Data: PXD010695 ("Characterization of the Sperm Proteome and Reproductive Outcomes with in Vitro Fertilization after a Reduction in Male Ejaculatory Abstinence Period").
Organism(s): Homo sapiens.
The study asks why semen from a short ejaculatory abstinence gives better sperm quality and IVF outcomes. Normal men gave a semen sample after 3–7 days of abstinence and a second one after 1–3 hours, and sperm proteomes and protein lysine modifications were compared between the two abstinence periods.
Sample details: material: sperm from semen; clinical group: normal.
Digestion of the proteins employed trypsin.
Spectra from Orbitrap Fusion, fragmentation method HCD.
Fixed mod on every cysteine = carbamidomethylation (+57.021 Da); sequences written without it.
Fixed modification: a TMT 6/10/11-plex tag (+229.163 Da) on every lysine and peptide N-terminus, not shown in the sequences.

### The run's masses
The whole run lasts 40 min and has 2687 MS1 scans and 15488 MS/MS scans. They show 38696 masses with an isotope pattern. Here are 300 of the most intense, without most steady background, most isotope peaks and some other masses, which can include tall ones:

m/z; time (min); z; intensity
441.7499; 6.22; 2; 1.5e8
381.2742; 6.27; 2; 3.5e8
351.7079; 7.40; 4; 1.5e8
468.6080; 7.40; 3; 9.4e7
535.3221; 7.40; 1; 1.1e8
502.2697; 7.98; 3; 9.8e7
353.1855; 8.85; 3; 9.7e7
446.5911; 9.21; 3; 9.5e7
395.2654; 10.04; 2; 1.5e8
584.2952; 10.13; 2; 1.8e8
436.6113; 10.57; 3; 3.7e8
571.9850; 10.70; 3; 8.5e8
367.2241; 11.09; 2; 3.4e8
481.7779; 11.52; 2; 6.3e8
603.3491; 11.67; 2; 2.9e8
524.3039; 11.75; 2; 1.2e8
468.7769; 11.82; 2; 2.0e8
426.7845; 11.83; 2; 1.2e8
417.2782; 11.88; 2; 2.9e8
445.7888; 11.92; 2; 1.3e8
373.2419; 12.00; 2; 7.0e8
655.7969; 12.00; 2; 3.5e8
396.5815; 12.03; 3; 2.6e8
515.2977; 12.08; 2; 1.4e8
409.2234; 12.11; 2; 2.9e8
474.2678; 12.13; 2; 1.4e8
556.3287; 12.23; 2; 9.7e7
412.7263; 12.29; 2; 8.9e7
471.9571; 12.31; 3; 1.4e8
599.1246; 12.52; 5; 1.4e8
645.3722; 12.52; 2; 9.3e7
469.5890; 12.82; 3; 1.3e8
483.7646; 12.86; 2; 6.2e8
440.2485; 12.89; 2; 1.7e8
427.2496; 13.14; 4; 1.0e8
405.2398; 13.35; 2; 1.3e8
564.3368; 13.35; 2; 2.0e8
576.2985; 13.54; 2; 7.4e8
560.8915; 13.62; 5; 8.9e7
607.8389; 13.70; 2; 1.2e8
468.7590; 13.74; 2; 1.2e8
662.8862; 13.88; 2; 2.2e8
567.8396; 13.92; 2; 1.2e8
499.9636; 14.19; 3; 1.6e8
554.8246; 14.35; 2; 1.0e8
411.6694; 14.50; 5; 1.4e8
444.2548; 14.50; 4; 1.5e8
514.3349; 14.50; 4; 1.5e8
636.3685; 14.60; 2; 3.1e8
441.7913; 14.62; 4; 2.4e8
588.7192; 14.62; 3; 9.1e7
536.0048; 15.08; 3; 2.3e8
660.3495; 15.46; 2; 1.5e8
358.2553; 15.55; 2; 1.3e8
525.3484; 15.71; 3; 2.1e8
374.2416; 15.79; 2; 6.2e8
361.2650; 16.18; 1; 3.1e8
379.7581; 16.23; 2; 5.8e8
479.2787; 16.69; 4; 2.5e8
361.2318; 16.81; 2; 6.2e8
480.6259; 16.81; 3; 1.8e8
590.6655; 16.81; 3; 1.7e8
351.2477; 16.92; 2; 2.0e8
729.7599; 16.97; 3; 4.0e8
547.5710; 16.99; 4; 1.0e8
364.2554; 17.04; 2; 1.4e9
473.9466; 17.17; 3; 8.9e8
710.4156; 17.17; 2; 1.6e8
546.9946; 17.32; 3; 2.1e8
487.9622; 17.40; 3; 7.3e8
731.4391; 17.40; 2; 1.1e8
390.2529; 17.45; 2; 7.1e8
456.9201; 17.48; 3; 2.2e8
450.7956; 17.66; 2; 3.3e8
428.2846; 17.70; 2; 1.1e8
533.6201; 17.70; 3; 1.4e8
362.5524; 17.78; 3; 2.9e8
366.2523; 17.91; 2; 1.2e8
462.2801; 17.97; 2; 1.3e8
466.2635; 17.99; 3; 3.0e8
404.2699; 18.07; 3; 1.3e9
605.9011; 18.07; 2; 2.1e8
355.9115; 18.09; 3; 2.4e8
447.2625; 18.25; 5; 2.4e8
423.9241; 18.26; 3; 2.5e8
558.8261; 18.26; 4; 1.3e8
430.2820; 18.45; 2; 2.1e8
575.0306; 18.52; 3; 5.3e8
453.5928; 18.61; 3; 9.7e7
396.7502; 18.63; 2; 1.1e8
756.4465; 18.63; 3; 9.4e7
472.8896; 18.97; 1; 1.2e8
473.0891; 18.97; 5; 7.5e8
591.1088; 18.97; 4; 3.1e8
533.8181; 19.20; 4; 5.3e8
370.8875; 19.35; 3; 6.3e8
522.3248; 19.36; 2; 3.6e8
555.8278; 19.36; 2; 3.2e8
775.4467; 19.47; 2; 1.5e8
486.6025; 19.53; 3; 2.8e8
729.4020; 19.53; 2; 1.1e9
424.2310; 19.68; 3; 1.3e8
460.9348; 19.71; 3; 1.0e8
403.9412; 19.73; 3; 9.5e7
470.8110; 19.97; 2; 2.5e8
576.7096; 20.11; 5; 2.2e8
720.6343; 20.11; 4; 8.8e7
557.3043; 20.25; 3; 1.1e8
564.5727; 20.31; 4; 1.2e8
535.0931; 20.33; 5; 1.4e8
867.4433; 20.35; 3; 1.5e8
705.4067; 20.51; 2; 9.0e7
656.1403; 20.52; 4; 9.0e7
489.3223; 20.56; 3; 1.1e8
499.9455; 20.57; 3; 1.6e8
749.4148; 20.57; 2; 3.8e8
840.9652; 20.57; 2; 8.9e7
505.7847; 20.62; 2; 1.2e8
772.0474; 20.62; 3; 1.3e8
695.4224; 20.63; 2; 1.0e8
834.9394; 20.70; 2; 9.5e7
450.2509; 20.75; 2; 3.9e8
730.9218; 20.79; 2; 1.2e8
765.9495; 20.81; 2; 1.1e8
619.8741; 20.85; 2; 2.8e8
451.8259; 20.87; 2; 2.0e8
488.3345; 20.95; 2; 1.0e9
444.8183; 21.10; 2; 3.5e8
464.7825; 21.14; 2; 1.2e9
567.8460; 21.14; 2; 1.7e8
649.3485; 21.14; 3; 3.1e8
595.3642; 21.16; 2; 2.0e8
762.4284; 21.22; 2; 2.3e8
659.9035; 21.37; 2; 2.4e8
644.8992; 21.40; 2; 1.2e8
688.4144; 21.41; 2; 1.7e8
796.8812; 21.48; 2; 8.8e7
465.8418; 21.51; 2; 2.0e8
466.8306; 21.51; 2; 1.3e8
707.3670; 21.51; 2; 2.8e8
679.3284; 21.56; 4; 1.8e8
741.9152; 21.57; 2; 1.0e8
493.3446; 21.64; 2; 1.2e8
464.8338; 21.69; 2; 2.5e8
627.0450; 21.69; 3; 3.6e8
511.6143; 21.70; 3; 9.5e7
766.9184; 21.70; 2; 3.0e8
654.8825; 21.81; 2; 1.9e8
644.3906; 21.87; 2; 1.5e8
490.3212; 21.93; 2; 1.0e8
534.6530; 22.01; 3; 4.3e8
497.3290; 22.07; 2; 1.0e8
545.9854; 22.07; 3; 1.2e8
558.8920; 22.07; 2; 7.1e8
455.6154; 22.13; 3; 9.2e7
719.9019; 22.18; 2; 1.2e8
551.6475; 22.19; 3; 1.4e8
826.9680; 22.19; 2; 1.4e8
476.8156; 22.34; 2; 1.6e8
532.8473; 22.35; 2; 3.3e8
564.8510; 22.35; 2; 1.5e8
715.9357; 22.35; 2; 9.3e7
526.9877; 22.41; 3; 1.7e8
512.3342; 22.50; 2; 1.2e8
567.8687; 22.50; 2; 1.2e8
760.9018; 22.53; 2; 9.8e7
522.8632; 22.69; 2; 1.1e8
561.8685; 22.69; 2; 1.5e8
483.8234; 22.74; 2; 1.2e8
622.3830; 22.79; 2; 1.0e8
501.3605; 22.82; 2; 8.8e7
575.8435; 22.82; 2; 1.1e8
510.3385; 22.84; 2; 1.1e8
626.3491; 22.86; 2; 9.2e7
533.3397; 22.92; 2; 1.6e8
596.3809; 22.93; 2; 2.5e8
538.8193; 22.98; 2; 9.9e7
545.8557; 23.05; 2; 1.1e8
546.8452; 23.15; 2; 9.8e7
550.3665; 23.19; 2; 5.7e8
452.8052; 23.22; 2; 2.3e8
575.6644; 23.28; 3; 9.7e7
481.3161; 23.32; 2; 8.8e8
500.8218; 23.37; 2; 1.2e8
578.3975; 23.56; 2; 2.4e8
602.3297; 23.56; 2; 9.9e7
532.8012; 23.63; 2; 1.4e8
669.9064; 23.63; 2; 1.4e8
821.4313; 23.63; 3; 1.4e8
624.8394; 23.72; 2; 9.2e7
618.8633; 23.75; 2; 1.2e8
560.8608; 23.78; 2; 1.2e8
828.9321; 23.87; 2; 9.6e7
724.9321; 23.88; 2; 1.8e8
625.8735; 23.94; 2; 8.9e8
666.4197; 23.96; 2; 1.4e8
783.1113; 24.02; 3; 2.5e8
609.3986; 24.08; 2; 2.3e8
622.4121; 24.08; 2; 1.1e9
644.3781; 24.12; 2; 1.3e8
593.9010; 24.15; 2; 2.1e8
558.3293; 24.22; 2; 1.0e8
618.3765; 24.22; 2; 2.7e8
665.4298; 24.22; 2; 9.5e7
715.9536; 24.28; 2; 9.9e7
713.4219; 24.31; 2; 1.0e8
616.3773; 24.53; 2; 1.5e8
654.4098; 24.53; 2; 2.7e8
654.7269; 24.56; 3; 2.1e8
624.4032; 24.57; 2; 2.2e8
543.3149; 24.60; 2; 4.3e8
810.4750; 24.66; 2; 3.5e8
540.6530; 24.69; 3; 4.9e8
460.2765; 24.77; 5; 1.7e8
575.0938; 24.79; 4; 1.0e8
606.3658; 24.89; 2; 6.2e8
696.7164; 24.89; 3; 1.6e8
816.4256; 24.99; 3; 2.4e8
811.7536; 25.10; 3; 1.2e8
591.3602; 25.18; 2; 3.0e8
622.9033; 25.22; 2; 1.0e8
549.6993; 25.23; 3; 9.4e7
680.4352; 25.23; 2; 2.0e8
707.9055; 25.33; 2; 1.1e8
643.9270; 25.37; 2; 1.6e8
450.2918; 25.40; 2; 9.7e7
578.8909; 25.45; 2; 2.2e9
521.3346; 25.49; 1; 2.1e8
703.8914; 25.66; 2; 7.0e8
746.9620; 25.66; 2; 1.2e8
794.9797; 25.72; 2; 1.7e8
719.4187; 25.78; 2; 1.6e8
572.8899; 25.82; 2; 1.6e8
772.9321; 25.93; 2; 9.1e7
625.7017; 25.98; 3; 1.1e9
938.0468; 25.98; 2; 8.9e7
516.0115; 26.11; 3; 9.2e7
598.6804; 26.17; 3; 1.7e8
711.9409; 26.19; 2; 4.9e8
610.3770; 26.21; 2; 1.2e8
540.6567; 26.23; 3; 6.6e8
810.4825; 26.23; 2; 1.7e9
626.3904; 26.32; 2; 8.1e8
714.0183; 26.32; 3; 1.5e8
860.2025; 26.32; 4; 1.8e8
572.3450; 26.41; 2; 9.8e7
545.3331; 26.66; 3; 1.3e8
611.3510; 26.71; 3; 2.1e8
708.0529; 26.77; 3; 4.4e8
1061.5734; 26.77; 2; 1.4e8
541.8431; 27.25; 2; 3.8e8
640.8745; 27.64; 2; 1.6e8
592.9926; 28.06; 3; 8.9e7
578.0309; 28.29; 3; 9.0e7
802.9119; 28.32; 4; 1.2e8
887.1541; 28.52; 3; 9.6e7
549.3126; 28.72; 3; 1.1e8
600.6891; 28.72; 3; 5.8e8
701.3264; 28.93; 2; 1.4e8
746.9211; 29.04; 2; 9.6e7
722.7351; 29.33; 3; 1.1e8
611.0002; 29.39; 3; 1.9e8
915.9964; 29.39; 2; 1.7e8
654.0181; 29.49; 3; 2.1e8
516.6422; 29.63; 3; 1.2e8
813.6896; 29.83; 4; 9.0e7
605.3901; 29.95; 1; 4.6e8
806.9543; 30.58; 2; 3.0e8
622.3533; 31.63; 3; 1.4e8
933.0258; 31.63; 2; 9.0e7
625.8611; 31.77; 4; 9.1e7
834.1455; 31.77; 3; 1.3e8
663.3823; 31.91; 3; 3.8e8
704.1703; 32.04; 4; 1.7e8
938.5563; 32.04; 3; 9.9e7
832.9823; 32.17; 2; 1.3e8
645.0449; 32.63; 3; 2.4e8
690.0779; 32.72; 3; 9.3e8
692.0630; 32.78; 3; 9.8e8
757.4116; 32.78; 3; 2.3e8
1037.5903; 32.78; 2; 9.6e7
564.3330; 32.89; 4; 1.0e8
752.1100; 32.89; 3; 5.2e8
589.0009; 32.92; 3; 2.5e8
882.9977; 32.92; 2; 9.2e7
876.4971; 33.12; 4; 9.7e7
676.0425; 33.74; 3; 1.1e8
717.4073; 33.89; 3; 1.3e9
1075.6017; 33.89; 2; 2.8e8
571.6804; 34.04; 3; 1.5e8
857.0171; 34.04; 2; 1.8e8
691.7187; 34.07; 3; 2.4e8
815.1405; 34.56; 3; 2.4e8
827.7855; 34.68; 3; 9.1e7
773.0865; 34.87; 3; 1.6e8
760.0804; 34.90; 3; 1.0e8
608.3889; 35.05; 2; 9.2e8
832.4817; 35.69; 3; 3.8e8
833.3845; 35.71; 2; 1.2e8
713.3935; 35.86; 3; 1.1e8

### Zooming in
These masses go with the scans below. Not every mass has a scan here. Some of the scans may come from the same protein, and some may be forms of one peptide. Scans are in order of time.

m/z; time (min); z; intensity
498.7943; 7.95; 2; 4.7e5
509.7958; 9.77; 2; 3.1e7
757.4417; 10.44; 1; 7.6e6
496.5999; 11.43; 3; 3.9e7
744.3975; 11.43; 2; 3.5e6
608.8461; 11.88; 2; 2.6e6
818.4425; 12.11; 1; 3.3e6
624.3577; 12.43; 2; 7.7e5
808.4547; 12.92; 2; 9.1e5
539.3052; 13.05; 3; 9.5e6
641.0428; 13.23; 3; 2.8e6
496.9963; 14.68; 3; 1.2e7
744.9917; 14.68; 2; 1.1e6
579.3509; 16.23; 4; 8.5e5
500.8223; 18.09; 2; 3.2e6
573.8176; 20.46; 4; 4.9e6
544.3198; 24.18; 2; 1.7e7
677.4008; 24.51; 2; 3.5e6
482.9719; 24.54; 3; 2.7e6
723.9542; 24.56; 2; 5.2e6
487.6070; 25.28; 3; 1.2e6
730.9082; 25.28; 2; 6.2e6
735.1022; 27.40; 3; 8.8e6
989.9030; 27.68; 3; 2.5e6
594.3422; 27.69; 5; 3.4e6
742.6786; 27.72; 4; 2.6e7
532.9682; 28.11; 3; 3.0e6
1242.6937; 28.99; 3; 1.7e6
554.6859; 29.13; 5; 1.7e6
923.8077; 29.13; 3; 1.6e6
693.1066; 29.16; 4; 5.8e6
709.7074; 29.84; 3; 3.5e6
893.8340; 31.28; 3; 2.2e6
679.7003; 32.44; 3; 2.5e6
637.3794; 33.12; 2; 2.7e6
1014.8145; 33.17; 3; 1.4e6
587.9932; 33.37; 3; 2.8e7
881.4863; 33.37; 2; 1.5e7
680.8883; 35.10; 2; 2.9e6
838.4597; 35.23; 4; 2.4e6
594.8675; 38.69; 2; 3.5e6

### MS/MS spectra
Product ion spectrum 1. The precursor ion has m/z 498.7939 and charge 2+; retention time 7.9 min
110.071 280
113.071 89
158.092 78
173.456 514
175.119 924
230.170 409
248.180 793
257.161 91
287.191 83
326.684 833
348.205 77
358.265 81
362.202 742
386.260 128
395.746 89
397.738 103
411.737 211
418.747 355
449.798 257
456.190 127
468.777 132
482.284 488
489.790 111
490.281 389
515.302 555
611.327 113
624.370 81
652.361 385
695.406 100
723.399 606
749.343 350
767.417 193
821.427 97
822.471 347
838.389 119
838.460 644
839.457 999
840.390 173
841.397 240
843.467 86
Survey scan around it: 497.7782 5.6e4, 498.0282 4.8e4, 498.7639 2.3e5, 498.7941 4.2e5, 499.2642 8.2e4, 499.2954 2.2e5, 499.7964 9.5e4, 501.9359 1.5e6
Peak identities:
110.071  imm. H
158.092  y1-NH3
175.119  y1
230.170  tag ion
257.161  y2-NH3
287.191  b1
326.684  b4++
358.265  a2
362.202  b5++
386.260  b2
411.737  b6++
482.284  y4
489.790  precursor-H2O++
490.281  precursor-NH3++
515.302  b3
611.327  y5
624.370  a4
652.361  b4
695.406  a5
723.399  b5
822.471  b6
Candidate sequences:
1. GVEHAVR | 99%
From: Centrosomal protein CCDC61 (CCDC61, Q9Y6R9)

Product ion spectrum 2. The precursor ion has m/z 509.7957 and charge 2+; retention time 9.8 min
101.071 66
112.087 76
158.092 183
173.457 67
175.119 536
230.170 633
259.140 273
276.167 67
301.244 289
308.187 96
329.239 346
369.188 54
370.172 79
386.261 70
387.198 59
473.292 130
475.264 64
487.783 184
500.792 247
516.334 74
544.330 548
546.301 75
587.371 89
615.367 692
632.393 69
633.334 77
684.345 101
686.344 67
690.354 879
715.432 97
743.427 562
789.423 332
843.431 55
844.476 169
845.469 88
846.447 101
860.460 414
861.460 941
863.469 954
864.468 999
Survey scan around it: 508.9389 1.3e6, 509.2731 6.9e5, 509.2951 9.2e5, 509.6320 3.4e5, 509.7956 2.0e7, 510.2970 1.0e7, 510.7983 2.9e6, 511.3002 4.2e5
Peak identities:
101.071  imm. Q
112.087  imm. R-NH3
158.092  y1-NH3
175.119  y1
230.170  tag ion
259.140  y2-NH3
276.167  y2
301.244  a1
329.239  b1
386.261  b2
387.198  y3-NH3
473.292  b3
475.264  y4
500.792  precursor-H2O++
516.334  a4
544.330  b4
546.301  y5
587.371  a5
615.367  b5
633.334  y6
690.354  y7
715.432  a6
743.427  b6
844.476  b7
Candidate sequences:
1. VGSAAQTR | 99%
From: ATP synthase F(1) complex subunit alpha, mitochondrial (ATP5F1A, P25705)

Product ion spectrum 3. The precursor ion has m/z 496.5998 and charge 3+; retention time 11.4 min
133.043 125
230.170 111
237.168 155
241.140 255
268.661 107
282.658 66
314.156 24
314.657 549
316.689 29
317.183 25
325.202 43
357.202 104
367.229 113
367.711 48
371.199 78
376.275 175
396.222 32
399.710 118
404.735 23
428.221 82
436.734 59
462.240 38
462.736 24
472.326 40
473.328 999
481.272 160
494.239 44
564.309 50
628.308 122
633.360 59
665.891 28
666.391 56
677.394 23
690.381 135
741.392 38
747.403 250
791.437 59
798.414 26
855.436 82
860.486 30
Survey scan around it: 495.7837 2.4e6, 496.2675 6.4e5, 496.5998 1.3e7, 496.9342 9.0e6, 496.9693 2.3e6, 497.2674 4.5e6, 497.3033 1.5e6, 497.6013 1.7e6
Peak identities:
133.043  imm. C(cam)
230.170  tag ion
237.168  y2++
241.140  b2++
314.657  b3++
317.183  y3++
367.229  b1
371.199  b4++
376.275  y1
399.710  b5++
428.221  b6++
473.328  y2
481.272  b2
564.309  b3-CH4SO
628.308  b3
633.360  y3
677.394  b4-CH4SO
690.381  y4
741.392  b4
747.403  y5
791.437  b6-CH4SO
798.414  b5
855.436  b6
860.486  y6
Candidate sequences:
1. HNM[Oxidation]LGGCPK | 99%
From: Glutathione S-transferase class-mu 26 kDa isozyme (P08515, Schistosoma japonicum)

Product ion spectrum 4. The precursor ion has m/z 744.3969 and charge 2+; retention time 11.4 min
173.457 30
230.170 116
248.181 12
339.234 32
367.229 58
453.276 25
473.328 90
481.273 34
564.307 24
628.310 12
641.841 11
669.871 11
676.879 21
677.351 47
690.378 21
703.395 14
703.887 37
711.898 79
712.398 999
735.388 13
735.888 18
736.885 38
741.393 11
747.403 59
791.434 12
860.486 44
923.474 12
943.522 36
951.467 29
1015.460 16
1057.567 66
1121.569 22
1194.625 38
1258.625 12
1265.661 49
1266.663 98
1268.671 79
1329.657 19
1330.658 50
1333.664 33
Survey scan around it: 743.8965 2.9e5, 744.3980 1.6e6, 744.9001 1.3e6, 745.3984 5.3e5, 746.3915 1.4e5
The same neutral mass as scan 3, in a different charge state and at about the same time. Recurring here: that scan's b1, b2, b3, b4, y2, y4, y5 and y6.
Peak identities:
230.170  tag ion
339.234  a1
367.229  b1
453.276  a2
473.328  y2
481.273  b2
564.307  b3-CH4SO
628.310  b3
690.378  y4
712.398  precursor-CH4SO++
735.388  precursor-H2O++
735.888  precursor-NH3++
741.393  b4
747.403  y5
791.434  b6-CH4SO
860.486  y6
943.522  y7-CH4SO
951.467  b7-CH4SO
1015.460  b7
1057.567  y8-CH4SO
1121.569  y8
Candidate sequences:
1. HNM[Oxidation]LGGCPK | 99%
From: Glutathione S-transferase class-mu 26 kDa isozyme (P08515, Schistosoma japonicum)

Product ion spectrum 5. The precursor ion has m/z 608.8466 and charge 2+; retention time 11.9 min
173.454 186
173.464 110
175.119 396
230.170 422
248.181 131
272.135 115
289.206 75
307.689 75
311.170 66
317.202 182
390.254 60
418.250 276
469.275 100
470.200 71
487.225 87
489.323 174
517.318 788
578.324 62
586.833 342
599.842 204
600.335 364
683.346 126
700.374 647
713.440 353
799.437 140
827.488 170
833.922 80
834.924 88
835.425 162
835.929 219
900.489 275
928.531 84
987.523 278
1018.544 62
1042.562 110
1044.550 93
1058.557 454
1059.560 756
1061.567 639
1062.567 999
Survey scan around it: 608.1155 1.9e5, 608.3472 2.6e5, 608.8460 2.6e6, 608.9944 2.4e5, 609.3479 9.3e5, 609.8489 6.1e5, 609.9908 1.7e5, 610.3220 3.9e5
Peak identities:
175.119  y1
230.170  tag ion
272.135  y2-NH3
289.206  a1
311.170  internal-PVN
317.202  b1
390.254  a2
418.250  b2
487.225  y4-NH3
489.323  a3
517.318  b3
599.842  precursor-H2O++
600.335  precursor-NH3++
683.346  y6-NH3
700.374  y6
713.440  b5
799.437  y7
827.488  b6
900.489  y8
928.531  b7
Candidate sequences:
1. STVPVNTNR | 99%
From: Agrin (AGRN, O00468)

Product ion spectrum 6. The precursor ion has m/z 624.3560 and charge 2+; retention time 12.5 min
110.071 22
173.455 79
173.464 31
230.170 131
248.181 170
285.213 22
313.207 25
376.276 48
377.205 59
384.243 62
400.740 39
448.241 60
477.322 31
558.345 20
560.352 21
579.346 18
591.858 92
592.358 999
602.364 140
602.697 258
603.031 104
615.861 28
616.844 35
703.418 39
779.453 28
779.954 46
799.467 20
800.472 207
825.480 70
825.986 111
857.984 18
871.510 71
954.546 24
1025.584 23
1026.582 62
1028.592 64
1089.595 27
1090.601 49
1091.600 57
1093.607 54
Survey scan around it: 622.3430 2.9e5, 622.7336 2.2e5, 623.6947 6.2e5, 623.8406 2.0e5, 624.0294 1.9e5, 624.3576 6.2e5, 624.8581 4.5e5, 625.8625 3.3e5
Peak identities:
230.170  tag ion
376.276  y1
377.205  b1
384.243  b2-CH4SO
400.740  y5++
448.241  b2
477.322  y2
592.358  precursor-CH4SO++
703.418  y4
800.472  y5
871.510  y6
Candidate sequences:
1. M[Oxidation]APPETK | 99%
From: EF-hand domain-containing family member B (EFHB, Q8N7U6)

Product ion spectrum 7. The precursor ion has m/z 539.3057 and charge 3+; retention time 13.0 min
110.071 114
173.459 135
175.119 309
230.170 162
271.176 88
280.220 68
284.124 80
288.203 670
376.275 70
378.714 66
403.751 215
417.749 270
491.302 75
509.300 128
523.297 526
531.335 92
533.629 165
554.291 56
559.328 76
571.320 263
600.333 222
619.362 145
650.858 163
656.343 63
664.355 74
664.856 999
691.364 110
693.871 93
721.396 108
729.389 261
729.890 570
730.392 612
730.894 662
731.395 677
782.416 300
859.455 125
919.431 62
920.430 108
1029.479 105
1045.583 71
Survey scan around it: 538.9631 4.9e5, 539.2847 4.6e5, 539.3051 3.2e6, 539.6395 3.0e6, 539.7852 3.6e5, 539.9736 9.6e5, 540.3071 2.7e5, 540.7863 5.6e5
Peak identities:
175.119  y1
230.170  tag ion
271.176  y2-NH3
284.124  internal-PGE
288.203  y2
417.749  b3++
523.297  b5++
533.629  precursor-NH3+++
554.291  y5-NH3
571.320  y5
600.333  b7++
656.343  b8-NH3++
664.856  b8++
721.396  b9++
782.416  y7
1029.479  y9
1045.583  b5
Candidate sequences:
1. KSCPNPGEIR | 99%
From: Complement decay-accelerating factor (CD55, P08174)

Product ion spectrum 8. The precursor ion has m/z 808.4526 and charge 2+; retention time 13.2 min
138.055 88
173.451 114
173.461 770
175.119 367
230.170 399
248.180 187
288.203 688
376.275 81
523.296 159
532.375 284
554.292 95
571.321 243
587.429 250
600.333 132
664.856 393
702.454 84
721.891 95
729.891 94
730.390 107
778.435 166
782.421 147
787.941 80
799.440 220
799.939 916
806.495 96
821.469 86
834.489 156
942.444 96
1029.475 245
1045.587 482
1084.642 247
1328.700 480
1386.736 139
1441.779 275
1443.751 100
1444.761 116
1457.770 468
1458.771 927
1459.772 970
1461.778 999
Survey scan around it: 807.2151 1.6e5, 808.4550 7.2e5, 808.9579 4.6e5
Same neutral mass as scan 7, at another charge and at about the same time. Recurring here: scan 7's b5++, b7++, b8++, y1, y2, y5, y7 and y9.
Peak identities:
175.119  y1
230.170  tag ion
288.203  y2
523.296  b5++
554.292  y5-NH3
571.321  y5
587.429  b1
600.333  b7++
664.856  b8++
782.421  y7
799.440  precursor-H2O++
799.939  precursor-NH3++
806.495  a3
834.489  b3
942.444  y8
1029.475  y9
1045.587  b5
1328.700  b8
1441.779  b9
Candidate sequences:
1. KSCPNPGEIR | 99%
From: Complement decay-accelerating factor (CD55, P08174)

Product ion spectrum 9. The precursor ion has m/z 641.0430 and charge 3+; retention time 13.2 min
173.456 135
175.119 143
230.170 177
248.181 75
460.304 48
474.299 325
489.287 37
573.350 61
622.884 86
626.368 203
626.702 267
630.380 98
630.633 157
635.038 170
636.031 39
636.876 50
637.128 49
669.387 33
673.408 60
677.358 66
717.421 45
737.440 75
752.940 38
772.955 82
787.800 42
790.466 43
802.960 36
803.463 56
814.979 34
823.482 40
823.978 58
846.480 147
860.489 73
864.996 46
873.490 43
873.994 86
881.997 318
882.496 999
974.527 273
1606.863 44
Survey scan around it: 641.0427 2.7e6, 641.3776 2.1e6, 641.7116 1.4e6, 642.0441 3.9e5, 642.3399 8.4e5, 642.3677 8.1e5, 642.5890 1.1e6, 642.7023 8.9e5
Peak identities:
175.119  y1
230.170  tag ion
474.299  b5++
489.287  b3
573.350  b7++
622.884  b8++
635.038  precursor-H2O+++
673.408  b9++
677.358  y6
737.440  b10++
772.955  b11++
802.960  y13++
803.463  y13++ M+1
823.482  b12++
823.978  b12++ M+1
864.996  b13-H2O++
974.527  y9
Candidate sequences:
1. STATKPTVTQATTR | 99%
From: Mucin-6 (MUC6, Q6W4X9)

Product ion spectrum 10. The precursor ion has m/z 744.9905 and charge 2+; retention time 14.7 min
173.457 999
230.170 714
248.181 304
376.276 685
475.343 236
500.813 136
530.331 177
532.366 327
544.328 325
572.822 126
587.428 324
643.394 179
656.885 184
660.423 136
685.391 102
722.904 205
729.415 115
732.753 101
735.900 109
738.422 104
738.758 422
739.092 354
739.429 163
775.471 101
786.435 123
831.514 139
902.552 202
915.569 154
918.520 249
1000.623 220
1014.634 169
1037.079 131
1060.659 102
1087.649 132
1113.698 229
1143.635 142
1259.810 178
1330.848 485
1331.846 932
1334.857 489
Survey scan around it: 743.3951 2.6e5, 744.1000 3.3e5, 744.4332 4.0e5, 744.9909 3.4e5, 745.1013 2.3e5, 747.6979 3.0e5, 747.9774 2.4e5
Peak identities:
230.170  tag ion
376.276  y1
475.343  y2
587.428  b1
831.514  y6
902.552  y7
915.569  b5
1014.634  b6
1113.698  b7
Candidate sequences:
1. KAGAEVVK | 99%
From: Tyrosine--tRNA ligase, cytoplasmic (YARS1, P54577)

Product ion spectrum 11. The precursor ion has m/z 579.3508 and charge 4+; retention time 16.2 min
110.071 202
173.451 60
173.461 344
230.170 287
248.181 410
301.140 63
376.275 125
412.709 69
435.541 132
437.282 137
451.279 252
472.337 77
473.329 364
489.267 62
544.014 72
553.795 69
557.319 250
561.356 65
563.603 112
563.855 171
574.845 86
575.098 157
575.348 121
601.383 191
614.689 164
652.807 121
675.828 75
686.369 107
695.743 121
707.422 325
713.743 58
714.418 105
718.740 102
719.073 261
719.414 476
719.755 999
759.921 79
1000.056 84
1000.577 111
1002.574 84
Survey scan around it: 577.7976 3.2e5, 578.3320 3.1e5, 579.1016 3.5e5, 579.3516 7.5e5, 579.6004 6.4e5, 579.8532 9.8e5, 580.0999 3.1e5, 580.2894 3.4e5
Peak identities:
230.170  tag ion
376.275  y1
451.279  b4++
472.337  y4++
473.329  y2
557.319  b6++
574.845  precursor-H2O++++
575.098  precursor-NH3++++
575.348  precursor-NH3++++ M+1
601.383  y6++
614.689  b10+++
686.369  b8++
707.422  y8++
Candidate sequences:
1. EKGQPDEELKPK | 80%
From: Tyrosine--tRNA ligase, cytoplasmic (YARS1, P54577), if the peptide is right

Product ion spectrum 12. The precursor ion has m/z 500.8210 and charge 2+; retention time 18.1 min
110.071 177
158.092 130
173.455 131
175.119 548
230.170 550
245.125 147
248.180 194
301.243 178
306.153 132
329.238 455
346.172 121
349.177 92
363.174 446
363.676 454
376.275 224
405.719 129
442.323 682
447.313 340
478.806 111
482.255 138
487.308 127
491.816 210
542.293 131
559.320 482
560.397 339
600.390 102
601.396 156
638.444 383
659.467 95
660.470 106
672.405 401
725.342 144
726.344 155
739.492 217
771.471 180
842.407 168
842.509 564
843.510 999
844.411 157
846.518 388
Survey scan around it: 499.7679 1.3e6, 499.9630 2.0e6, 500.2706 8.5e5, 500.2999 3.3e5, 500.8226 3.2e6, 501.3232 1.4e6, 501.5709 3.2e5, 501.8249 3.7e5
Peak identities:
158.092  y1-NH3
175.119  y1
230.170  tag ion
245.125  y2-NH3
301.243  a1
329.238  b1
346.172  y3-NH3
442.323  b2
491.816  precursor-H2O++
542.293  y5-NH3
559.320  y5
638.444  b4
672.405  y6
739.492  b5
Candidate sequences:
1. VIPVTSR | 99%
From: DNA-directed RNA polymerase II subunit RPB3 (POLR2C, P19387)

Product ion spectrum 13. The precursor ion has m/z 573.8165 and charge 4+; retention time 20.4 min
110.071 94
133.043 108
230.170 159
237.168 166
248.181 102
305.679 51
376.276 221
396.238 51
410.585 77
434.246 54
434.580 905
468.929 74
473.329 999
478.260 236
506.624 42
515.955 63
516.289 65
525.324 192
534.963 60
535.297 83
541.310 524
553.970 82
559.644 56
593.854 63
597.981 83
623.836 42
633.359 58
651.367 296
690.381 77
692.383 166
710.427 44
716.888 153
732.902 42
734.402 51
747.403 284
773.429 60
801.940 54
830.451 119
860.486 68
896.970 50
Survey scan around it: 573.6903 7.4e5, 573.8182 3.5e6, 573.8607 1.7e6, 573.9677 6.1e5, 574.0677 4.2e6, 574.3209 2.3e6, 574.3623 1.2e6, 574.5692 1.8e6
Relative to scan 4, this peptide measures about 804.46 Da heavier. Shared peaks include scan 4's y2, y4, y5 and y6.
Peak identities:
110.071  imm. H
133.043  imm. C(cam)
230.170  tag ion
237.168  y2++
376.276  y1
396.238  b6+++
434.580  b7+++
473.329  y2
478.260  b8+++
515.955  b9+++
516.289  b9+++ M+1
525.324  b5++
534.963  b10+++
535.297  b10+++ M+1
553.970  b11+++
593.854  b6++
633.359  y3
651.367  b7++
690.381  y4
692.383  b4
716.888  b8++
747.403  y5
773.429  b9++
801.940  b10++
830.451  b11++
860.486  y6
Candidate sequences:
1. YIADKHN[Deamidated]MLGGCPK | 99%
From: Glutathione S-transferase class-mu 26 kDa isozyme (P08515, Schistosoma japonicum)

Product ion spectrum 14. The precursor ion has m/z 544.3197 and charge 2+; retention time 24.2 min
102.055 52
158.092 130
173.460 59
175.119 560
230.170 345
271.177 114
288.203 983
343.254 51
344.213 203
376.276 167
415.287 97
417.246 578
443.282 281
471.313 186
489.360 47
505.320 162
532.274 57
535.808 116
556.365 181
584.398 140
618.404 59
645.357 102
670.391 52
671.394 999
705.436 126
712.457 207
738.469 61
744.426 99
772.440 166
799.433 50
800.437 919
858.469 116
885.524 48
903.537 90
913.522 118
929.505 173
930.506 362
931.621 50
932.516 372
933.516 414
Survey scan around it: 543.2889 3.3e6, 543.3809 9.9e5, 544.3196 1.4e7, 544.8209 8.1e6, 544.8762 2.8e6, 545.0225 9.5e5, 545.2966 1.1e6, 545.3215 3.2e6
Peak identities:
102.055  imm. E
158.092  y1-NH3
175.119  y1
230.170  tag ion
271.177  y2-NH3
288.203  y2
344.213  b1
415.287  a2
417.246  y3
443.282  b2
532.274  y4
535.808  precursor-NH3++
556.365  b3
645.357  y5
671.394  b4
744.426  y6
772.440  a5
800.437  b5
885.524  a6
913.522  b6
Candidate sequences:
1. NVLDELR | 99%
From: EF-hand domain-containing family member B (EFHB, Q8N7U6)

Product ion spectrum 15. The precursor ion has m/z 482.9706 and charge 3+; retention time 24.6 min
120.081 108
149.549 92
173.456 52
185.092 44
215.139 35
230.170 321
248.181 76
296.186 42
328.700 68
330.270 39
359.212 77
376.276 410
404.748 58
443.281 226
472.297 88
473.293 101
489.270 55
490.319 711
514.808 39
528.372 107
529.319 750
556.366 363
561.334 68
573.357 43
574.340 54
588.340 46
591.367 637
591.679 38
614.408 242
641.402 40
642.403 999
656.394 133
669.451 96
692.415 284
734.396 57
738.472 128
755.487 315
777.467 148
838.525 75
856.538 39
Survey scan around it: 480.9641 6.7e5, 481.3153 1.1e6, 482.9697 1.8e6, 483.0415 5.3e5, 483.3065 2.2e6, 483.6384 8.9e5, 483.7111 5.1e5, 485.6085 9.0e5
Peak identities:
215.139  internal-LT
230.170  tag ion
296.186  y3++
359.212  b1
376.276  y1
472.297  b2
473.293  y2-NH3
490.319  y2
529.319  b3
573.357  y3-H2O
574.340  y3-NH3
591.367  y3
614.408  a4
642.403  b4
692.415  y4
755.487  b5
838.525  b6-H2O
856.538  b6
Candidate sequences:
1. EIGILTTNK | 99%
From: Abl interactor 1 (ABI1, Q8IZP0) (or a close relative)

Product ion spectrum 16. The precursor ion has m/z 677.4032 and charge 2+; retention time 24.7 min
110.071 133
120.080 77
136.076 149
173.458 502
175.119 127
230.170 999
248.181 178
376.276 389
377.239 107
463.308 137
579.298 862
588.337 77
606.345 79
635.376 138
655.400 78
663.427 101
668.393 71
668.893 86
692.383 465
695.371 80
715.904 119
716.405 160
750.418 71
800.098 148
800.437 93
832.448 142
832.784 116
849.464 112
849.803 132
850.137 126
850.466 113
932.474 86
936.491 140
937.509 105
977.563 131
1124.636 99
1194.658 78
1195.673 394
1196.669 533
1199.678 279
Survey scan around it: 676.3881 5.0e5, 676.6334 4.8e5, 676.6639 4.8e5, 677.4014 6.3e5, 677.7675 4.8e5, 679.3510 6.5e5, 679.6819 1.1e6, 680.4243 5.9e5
Peak identities:
120.080  imm. F
230.170  tag ion
376.276  y1
377.239  b1
588.337  b3-H2O
606.345  b3
635.376  y3
668.393  precursor-H2O++
668.893  precursor-NH3++
977.563  y6
Candidate sequences:
1. FTQLCVK | 90%
From: Dual oxidase 2 (DUOX2, Q9NRD8) (or a close relative)

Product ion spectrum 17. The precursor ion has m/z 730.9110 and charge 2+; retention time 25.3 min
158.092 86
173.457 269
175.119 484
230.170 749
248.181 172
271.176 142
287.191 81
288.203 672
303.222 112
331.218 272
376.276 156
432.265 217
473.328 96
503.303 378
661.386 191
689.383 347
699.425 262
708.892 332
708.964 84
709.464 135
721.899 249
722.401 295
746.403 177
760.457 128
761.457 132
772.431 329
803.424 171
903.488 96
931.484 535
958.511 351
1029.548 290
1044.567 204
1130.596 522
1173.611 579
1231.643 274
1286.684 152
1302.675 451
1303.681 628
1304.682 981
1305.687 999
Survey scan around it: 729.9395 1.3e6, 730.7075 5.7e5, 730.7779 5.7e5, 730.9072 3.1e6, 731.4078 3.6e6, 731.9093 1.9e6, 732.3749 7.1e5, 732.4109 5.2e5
Peak identities:
158.092  y1-NH3
175.119  y1
230.170  tag ion
271.176  y2-NH3
288.203  y2
303.222  a1
331.218  b1
432.265  b2
503.303  b3
661.386  a4
689.383  b4
721.899  precursor-H2O++
722.401  precursor-H2O++ M+1
746.403  b5
772.431  y7
803.424  b6
903.488  a7
931.484  b7
958.511  y8
1029.548  y9
1044.567  b8
1130.596  y10
1173.611  b9
1286.684  b10
Candidate sequences:
1. TTAWGGQLELR | 99%
From: OTU domain-containing protein 6A (OTUD6A, Q7L8S5)

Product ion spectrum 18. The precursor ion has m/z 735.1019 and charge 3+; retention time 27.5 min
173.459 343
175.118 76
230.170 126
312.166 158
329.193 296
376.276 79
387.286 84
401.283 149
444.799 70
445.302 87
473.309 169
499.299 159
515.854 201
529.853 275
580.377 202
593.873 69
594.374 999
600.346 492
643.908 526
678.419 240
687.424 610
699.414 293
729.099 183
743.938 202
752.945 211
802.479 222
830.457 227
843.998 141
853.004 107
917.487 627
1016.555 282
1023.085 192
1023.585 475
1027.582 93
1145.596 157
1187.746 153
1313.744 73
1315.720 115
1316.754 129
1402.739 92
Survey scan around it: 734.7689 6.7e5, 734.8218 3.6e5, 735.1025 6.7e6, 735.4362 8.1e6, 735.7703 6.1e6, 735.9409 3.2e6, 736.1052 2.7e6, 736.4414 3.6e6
Peak identities:
175.118  y1
230.170  tag ion
312.166  y3-NH3
329.193  y3
401.283  b3++
444.799  b4++
473.309  b5++
499.299  y5
529.853  b6++
594.374  b7++
600.346  y6
643.908  b8++
678.419  b9-H2O++
687.424  b9++
699.414  y7
729.099  precursor-H2O+++
743.938  b10-H2O++
752.945  b10++
802.479  b11++
830.457  y8
843.998  b12-H2O++
853.004  b12++
917.487  y9
1016.555  y10
1145.596  y11
1187.746  b7
1402.739  y14
Candidate sequences:
1. KTLSGLEVSMVTAVPGR | 99%
From: Glutathione reductase, mitochondrial (GSR, P00390)

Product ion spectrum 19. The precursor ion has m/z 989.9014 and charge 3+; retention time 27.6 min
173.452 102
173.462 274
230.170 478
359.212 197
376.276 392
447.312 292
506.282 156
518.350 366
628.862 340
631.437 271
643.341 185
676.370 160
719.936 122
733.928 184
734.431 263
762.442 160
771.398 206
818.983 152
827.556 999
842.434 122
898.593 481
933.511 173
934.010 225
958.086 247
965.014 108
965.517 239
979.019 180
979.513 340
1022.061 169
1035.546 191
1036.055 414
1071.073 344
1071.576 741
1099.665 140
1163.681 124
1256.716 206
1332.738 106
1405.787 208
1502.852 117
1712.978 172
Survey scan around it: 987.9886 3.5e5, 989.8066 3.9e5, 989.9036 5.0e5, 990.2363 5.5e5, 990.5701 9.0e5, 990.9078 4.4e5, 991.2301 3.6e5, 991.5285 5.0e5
Peak identities:
230.170  tag ion
359.212  b1
376.276  y1
447.312  y2
506.282  b2
518.350  y3
628.862  b7++
631.437  y4
643.341  b3
733.928  b9++
734.431  b9++ M+1
762.442  b10++
771.398  b4
818.983  b11++
827.556  y6
842.434  b5
898.593  y7
979.019  b13++
979.513  b13++ M+1
1035.546  b14++
1036.055  b14++ M+1
1071.073  b15++
1071.576  b15++ M+1
1256.716  b7
Candidate sequences:
1. EFHQAGKPIGLCCIAPVLAAK | 99%
From: Glutamine amidotransferase-like class 1 domain-containing protein 3, mitochondrial (GATD3, P0DPI2)

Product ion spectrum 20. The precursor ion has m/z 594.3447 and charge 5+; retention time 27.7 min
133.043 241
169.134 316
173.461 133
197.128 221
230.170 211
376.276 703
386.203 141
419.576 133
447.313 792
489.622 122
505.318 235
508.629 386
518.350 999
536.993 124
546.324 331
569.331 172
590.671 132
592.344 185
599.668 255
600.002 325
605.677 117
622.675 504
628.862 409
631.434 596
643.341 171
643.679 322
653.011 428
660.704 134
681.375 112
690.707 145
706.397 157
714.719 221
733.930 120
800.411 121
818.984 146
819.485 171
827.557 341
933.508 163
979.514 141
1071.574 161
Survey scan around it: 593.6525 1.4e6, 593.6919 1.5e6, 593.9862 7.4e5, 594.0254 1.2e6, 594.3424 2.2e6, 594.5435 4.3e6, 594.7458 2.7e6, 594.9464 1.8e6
Same neutral mass as scan 19, at another charge and at about the same time. Shared peaks include scan 19's b7++, b9++, b11++, y1, y2, y3, y4 and y6.
Peak identities:
133.043  imm. C(cam)
169.134  internal-PV-CO
197.128  internal-PV
230.170  tag ion
376.276  y1
386.203  b4++
419.576  b7+++
447.313  y2
489.622  b9+++
508.629  b10+++
518.350  y3
546.324  b11+++
599.668  b12+++
600.002  b12+++ M+1
628.862  b7++
631.434  y4
643.341  b3
653.011  b13+++
690.707  b14+++
733.930  b9++
818.984  b11++
819.485  b11++ M+1
827.557  y6
Candidate sequences:
1. EFHQAGKPIGLCCIAPVLAAK | 99%
From: Glutamine amidotransferase-like class 1 domain-containing protein 3, mitochondrial (GATD3, P0DPI2)

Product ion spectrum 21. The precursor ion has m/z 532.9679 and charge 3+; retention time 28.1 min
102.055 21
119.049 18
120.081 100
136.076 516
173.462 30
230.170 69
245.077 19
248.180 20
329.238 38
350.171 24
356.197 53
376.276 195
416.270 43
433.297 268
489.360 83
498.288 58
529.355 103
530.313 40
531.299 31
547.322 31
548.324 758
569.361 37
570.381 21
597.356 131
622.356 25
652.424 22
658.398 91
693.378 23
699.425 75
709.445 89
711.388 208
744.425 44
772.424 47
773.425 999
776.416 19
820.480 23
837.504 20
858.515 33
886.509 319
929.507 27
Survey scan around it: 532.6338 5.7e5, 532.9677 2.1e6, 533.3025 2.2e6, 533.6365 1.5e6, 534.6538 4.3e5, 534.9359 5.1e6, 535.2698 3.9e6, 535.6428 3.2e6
Peak identities: none
Candidate sequences: unidentified

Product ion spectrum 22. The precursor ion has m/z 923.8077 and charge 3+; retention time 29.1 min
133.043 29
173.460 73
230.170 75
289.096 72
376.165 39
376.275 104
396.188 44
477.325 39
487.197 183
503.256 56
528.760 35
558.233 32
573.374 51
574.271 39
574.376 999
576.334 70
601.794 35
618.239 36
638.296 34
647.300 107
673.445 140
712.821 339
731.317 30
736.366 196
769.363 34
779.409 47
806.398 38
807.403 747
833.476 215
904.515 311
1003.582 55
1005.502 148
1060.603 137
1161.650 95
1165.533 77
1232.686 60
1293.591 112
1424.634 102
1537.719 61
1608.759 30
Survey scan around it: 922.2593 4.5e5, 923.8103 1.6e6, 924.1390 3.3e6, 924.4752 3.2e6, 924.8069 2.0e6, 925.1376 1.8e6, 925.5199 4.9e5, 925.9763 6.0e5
Peak identities:
133.043  imm. C(cam)
230.170  tag ion
289.096  internal-CQ
376.275  y1
477.325  y2
487.197  internal-PTCQ
574.376  y3
576.334  b4
618.239  internal-PTCQM
673.445  y4
736.366  b5
779.409  a6
807.403  b6
833.476  y5
904.515  y6
1003.582  y7
1005.502  b8
1060.603  y8
1161.650  y9
1165.533  b9
1232.686  y10
1293.591  b10
1424.634  b11
1537.719  b12
1608.759  b13
Candidate sequences:
1. FGAACAPTCQMLATGVACVPTK | 99%
From: Mucin-6 (MUC6, Q6W4X9)

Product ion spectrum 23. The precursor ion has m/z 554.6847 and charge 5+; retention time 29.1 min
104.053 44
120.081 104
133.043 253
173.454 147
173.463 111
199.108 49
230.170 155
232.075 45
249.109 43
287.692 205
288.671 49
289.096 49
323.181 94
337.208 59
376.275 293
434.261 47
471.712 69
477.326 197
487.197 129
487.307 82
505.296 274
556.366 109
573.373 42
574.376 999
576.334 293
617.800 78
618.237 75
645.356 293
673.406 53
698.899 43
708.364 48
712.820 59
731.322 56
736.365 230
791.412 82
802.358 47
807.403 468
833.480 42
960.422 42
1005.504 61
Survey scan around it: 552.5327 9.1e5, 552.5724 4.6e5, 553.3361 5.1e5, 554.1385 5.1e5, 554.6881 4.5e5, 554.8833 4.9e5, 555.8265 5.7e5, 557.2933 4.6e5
The same neutral mass as scan 22, at another charge and at about the same time. Recurring here: that scan's b4, b5, b6, b8, y1, y2, y3 and y5.
Peak identities:
104.053  imm. M
120.081  imm. F
133.043  imm. C(cam)
199.108  internal-PT
230.170  tag ion
232.075  internal-AC
287.692  y3++
289.096  internal-CQ
376.275  y1
434.261  b2
477.326  y2
487.197  internal-PTCQ
505.296  b3
556.366  y3-H2O
574.376  y3
576.334  b4
618.237  internal-PTCQM
731.322  internal-PTCQML
736.365  b5
807.403  b6
833.480  y5
1005.504  b8
Candidate sequences:
1. FGAACAPTCQMLATGVACVPTK | 90%
From: Mucin-6 (MUC6, Q6W4X9)

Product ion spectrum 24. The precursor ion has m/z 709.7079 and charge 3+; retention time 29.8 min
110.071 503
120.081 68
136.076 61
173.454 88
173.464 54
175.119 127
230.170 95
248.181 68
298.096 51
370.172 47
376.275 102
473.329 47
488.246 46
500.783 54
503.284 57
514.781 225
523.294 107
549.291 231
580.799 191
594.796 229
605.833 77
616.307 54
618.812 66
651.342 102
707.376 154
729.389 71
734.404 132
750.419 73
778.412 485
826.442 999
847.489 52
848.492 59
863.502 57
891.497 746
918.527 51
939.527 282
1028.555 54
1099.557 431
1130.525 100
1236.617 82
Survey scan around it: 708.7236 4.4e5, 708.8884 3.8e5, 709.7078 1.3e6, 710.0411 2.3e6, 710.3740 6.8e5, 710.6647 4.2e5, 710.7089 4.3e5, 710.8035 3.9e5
Peak identities:
110.071  imm. H
120.081  imm. F
175.119  y1
230.170  tag ion
298.096  internal-HC
370.172  y3-NH3
488.246  y4
503.284  b2
514.781  b7++
594.796  b8++
616.307  y5
618.812  y10++
651.342  b9++
707.376  b4
729.389  y6
750.419  a5
778.412  b5
826.442  y7
863.502  a6
891.497  b6
939.527  y8
1028.555  b7
1099.557  y9
1236.617  y10
Candidate sequences:
1. CIFGALHCLPLQTPDR | 99%
From: Cryptic family protein 1B (CFC1B, P0CG36) (or a close relative)

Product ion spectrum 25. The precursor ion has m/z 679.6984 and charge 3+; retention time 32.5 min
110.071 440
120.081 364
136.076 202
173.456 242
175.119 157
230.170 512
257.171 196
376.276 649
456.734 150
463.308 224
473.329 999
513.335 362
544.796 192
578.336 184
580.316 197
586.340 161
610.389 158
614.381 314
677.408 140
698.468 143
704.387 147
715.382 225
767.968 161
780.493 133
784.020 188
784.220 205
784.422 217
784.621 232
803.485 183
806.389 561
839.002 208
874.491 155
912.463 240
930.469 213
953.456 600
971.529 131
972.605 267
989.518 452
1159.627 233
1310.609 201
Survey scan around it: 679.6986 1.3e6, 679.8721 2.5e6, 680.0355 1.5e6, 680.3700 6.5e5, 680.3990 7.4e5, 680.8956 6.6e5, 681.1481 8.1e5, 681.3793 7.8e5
Peak identities:
110.071  imm. H
120.081  imm. F
230.170  tag ion
257.171  y2++
376.276  y1
513.335  y2
614.381  y3
806.389  b6
953.456  b7
971.529  y6
1310.609  b10
Candidate sequences:
1. GEFDAGFIEDLTHK | 99%
From: Centrosomal protein CCDC61 (CCDC61, Q9Y6R9)

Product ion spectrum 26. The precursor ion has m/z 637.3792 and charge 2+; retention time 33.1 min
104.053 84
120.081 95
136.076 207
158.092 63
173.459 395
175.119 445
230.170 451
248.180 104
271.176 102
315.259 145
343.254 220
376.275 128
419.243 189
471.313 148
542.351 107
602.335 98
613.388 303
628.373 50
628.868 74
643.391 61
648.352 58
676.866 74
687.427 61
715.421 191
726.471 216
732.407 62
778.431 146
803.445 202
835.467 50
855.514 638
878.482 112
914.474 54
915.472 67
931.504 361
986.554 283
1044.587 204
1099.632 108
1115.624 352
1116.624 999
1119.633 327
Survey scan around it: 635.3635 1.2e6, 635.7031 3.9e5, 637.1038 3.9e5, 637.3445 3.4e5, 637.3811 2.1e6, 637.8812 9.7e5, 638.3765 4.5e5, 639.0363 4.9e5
Peak identities:
104.053  imm. M
158.092  y1-NH3
175.119  y1
230.170  tag ion
271.176  y2-NH3
315.259  a1
343.254  b1
419.243  y3
471.313  b2
542.351  b3
613.388  b4
628.373  precursor-H2O++
628.868  precursor-NH3++
726.471  b5
732.407  y6
803.445  y7
855.514  b6
914.474  y8-NH3
931.504  y8
986.554  b7
1099.632  b8
Candidate sequences:
1. LQAALEMLR | 99%
From: Tripartite motif-containing protein 5 (TRIM5, Q9C035)

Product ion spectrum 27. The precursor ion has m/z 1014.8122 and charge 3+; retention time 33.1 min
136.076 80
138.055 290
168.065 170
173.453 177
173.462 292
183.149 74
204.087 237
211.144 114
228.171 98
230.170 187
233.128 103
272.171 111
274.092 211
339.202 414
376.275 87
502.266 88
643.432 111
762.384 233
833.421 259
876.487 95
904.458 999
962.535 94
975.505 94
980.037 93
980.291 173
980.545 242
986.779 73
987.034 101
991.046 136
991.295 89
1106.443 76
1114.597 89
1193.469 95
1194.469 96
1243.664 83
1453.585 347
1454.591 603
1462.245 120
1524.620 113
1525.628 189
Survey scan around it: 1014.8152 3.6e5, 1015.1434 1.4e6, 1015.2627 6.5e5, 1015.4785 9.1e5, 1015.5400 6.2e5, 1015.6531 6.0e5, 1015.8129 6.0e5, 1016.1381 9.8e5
Peak identities:
136.076  imm. Y
230.170  tag ion
339.202  internal-PLQ
502.266  internal-PLQY
762.384  b6
833.421  b7
904.458  b8
1106.443  y9
1114.597  b10
1193.469  y10
1194.469  y10 M+1
1453.585  y12
1454.591  y12 M+1
1524.620  y13
1525.628  y13 M+1
Candidate sequences:
1. SATASDAAPLQYLAPYSGCSMGEYFR | 90%
From: ATP synthase F(1) complex subunit alpha, mitochondrial (ATP5F1A, P25705)

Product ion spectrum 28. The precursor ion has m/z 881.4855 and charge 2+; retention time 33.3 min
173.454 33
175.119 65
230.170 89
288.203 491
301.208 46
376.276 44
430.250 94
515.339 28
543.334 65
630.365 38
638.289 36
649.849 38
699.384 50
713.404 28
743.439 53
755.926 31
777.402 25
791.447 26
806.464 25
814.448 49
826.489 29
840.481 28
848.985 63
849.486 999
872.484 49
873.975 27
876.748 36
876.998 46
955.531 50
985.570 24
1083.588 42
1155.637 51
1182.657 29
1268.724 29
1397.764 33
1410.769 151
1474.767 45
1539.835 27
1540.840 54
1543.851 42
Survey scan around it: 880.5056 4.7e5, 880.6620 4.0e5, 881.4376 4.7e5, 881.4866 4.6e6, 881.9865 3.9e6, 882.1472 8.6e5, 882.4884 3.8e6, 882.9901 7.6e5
Peak identities:
175.119  y1
230.170  tag ion
288.203  y2
301.208  b1
430.250  b2
515.339  a3
543.334  b3
630.365  b4
713.404  b5-CH4SO
743.439  y7
777.402  b5
826.489  b6-CH4SO
849.486  precursor-CH4SO++
872.484  y8
955.531  b7-CH4SO
985.570  y9
1083.588  b9-CH4SO
1155.637  y11-CH4SO
1182.657  b10-CH4SO
1268.724  y12-CH4SO
1397.764  y13-CH4SO
1410.769  b12-CH4SO
1474.767  b12
Candidate sequences:
1. AEISM[Oxidation]LEGAVLDIR | 99%
From: Glutathione S-transferase class-mu 26 kDa isozyme (P08515, Schistosoma japonicum)

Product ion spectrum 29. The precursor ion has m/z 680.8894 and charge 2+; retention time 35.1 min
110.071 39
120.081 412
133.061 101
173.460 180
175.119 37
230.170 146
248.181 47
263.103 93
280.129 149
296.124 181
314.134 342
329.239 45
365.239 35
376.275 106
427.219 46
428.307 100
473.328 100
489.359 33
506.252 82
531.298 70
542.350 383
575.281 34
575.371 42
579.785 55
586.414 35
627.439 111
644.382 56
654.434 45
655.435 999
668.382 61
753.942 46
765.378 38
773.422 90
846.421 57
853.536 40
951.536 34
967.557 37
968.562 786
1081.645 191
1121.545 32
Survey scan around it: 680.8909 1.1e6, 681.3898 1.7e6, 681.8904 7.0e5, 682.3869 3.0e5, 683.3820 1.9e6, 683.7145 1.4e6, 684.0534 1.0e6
Peak identities: none
Candidate sequences: no peptide assigned

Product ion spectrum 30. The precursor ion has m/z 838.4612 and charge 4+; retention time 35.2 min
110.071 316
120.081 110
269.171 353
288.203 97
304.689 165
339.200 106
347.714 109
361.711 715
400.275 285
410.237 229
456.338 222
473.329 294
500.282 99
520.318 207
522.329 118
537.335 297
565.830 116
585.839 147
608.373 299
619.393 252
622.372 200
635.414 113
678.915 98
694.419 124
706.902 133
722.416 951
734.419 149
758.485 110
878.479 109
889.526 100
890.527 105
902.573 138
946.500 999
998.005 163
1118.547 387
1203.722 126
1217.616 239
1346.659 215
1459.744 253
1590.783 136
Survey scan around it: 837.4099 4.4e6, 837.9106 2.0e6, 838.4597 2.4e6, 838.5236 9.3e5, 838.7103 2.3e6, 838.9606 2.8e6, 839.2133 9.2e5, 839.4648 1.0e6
Peak identities:
110.071  imm. H
120.081  imm. F
269.171  b3++
288.203  y2
304.689  b4++
361.711  b5++
400.275  b2
410.237  b6++
500.282  b8-H2O++
522.329  internal-PPTLL
537.335  b3
565.830  b9++
608.373  b4
619.393  y5
622.372  b10++
635.414  internal-PPTLLL
678.915  b11++
694.419  a5
722.416  b5
734.419  y6
946.500  y8
998.005  y18++
1118.547  y10
1217.616  y11
1346.659  y12
1459.744  y13
1590.783  y14
Candidate sequences:
1. AVHANPPTLLLPVAHMLEVGDPDDLAFLR | 99%
From: Mannosyl-oligosaccharide glucosidase (MOGS, Q13724)

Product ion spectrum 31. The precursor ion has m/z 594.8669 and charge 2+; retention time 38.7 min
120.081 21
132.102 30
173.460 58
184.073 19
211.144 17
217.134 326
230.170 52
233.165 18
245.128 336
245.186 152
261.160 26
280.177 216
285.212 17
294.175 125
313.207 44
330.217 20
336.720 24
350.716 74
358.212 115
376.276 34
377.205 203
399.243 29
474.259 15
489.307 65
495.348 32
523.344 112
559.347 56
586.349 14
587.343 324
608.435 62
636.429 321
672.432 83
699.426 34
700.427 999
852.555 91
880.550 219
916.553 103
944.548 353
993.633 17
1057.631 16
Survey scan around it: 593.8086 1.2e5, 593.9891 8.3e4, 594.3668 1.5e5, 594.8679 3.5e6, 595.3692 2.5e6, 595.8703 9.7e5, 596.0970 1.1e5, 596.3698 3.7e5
Peak identities:
120.081  imm. F
132.102  y1
211.144  internal-PI
217.134  internal-PF-CO
230.170  tag ion
233.165  internal-FL-CO
245.128  internal-PF
245.186  y2
261.160  internal-FL
358.212  internal-IPF
377.205  b1
474.259  b2
489.307  y4
523.344  b3-CH4SO
559.347  a3
586.349  precursor-NH3++
587.343  b3
636.429  b4-CH4SO
672.432  a4
700.427  b4
880.550  b6-CH4SO
916.553  a6
944.548  b6
993.633  b7-CH4SO
1057.631  b7
Candidate sequences:
1. M[Oxidation]PIIPFLL | 99%
From: Very-long-chain enoyl-CoA reductase (TECR, Q9NZ01)

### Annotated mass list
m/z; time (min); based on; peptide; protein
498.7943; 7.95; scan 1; GVEHAVR; CCDC61
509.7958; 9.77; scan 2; VGSAAQTR; ATP5F1A
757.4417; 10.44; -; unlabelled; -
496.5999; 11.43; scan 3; HNM[Oxidation]LGGCPK; Glutathione S-transferase class-mu 26 kDa isozyme (P08515)
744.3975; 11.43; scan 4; HNM[Oxidation]LGGCPK; Glutathione S-transferase class-mu 26 kDa isozyme (P08515)
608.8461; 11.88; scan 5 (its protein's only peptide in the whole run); STVPVNTNR; AGRN (rests on one peptide)
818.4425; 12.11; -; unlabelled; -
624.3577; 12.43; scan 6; M[Oxidation]APPETK; EFHB
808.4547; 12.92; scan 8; KSCPNPGEIR; CD55
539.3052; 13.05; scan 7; KSCPNPGEIR; CD55
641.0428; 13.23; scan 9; STATKPTVTQATTR; MUC6
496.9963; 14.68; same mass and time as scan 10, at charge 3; KAGAEVVK; YARS1
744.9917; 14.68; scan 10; KAGAEVVK; YARS1
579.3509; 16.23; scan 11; EKGQPDEELKPK (uncertain); YARS1, if the peptide is right
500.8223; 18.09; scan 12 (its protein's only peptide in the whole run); VIPVTSR; POLR2C (rests on one peptide)
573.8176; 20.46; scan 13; YIADKHN[Deamidated]MLGGCPK; Glutathione S-transferase class-mu 26 kDa isozyme (P08515)
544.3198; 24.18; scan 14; NVLDELR; EFHB
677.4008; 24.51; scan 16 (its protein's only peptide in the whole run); FTQLCVK; DUOX2 (or a close relative) (rests on one peptide)
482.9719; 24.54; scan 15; EIGILTTNK; ABI1 (or a close relative)
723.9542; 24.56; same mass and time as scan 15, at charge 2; EIGILTTNK; ABI1 (or a close relative)
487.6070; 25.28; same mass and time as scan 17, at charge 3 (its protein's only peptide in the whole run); TTAWGGQLELR; OTUD6A (rests on one peptide)
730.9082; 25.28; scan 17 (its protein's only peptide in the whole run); TTAWGGQLELR; OTUD6A (rests on one peptide)
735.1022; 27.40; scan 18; KTLSGLEVSMVTAVPGR; GSR
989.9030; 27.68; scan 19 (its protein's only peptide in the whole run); EFHQAGKPIGLCCIAPVLAAK; GATD3 (rests on one peptide)
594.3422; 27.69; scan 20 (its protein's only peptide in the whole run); EFHQAGKPIGLCCIAPVLAAK; GATD3 (rests on one peptide)
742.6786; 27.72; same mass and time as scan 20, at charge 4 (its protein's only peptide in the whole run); EFHQAGKPIGLCCIAPVLAAK; GATD3 (rests on one peptide)
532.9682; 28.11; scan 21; unlabelled; -
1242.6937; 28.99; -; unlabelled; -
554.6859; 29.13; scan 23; FGAACAPTCQMLATGVACVPTK; MUC6
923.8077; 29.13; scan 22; FGAACAPTCQMLATGVACVPTK; MUC6
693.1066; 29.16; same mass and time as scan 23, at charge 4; FGAACAPTCQMLATGVACVPTK; MUC6
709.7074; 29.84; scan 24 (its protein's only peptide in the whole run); CIFGALHCLPLQTPDR; CFC1B (or a close relative) (rests on one peptide)
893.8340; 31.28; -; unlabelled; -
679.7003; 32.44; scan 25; GEFDAGFIEDLTHK; CCDC61
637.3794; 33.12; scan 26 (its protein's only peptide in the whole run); LQAALEMLR; TRIM5 (rests on one peptide)
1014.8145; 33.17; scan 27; SATASDAAPLQYLAPYSGCSMGEYFR; ATP5F1A
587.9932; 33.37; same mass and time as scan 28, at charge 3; AEISM[Oxidation]LEGAVLDIR; Glutathione S-transferase class-mu 26 kDa isozyme (P08515)
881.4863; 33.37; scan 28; AEISM[Oxidation]LEGAVLDIR; Glutathione S-transferase class-mu 26 kDa isozyme (P08515)
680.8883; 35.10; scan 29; unlabelled; -
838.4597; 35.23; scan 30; AVHANPPTLLLPVAHMLEVGDPDDLAFLR; MOGS
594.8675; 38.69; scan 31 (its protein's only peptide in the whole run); M[Oxidation]PIIPFLL; TECR (rests on one peptide)

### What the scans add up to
- Scans 1 and 25: 2 peptides of Centrosomal protein CCDC61 (CCDC61, Q9Y6R9). These scans cover residues 15-21 and 44-57 of its 512 residues.
- Scans 2 and 27: 2 peptides of ATP synthase F(1) complex subunit alpha, mitochondrial (ATP5F1A, P25705). These scans cover residues 276-301 and 417-424 of its 553 residues.
- Scans 3, 4, 13 and 28: 3 peptides of Glutathione S-transferase class-mu 26 kDa isozyme (P08515, Schistosoma japonicum). These scans cover residues 74-87 and 90-103 of its 218 residues.
- Scans 6 and 14: 2 peptides of EF-hand domain-containing family member B (EFHB, Q8N7U6). These scans cover residues 57-63 and 816-822 of its 833 residues.
- Scans 9, 22 and 23: 2 peptides of Mucin-6 (MUC6, Q6W4X9). These scans cover residues 781-802 and 1294-1307 of its 2439 residues.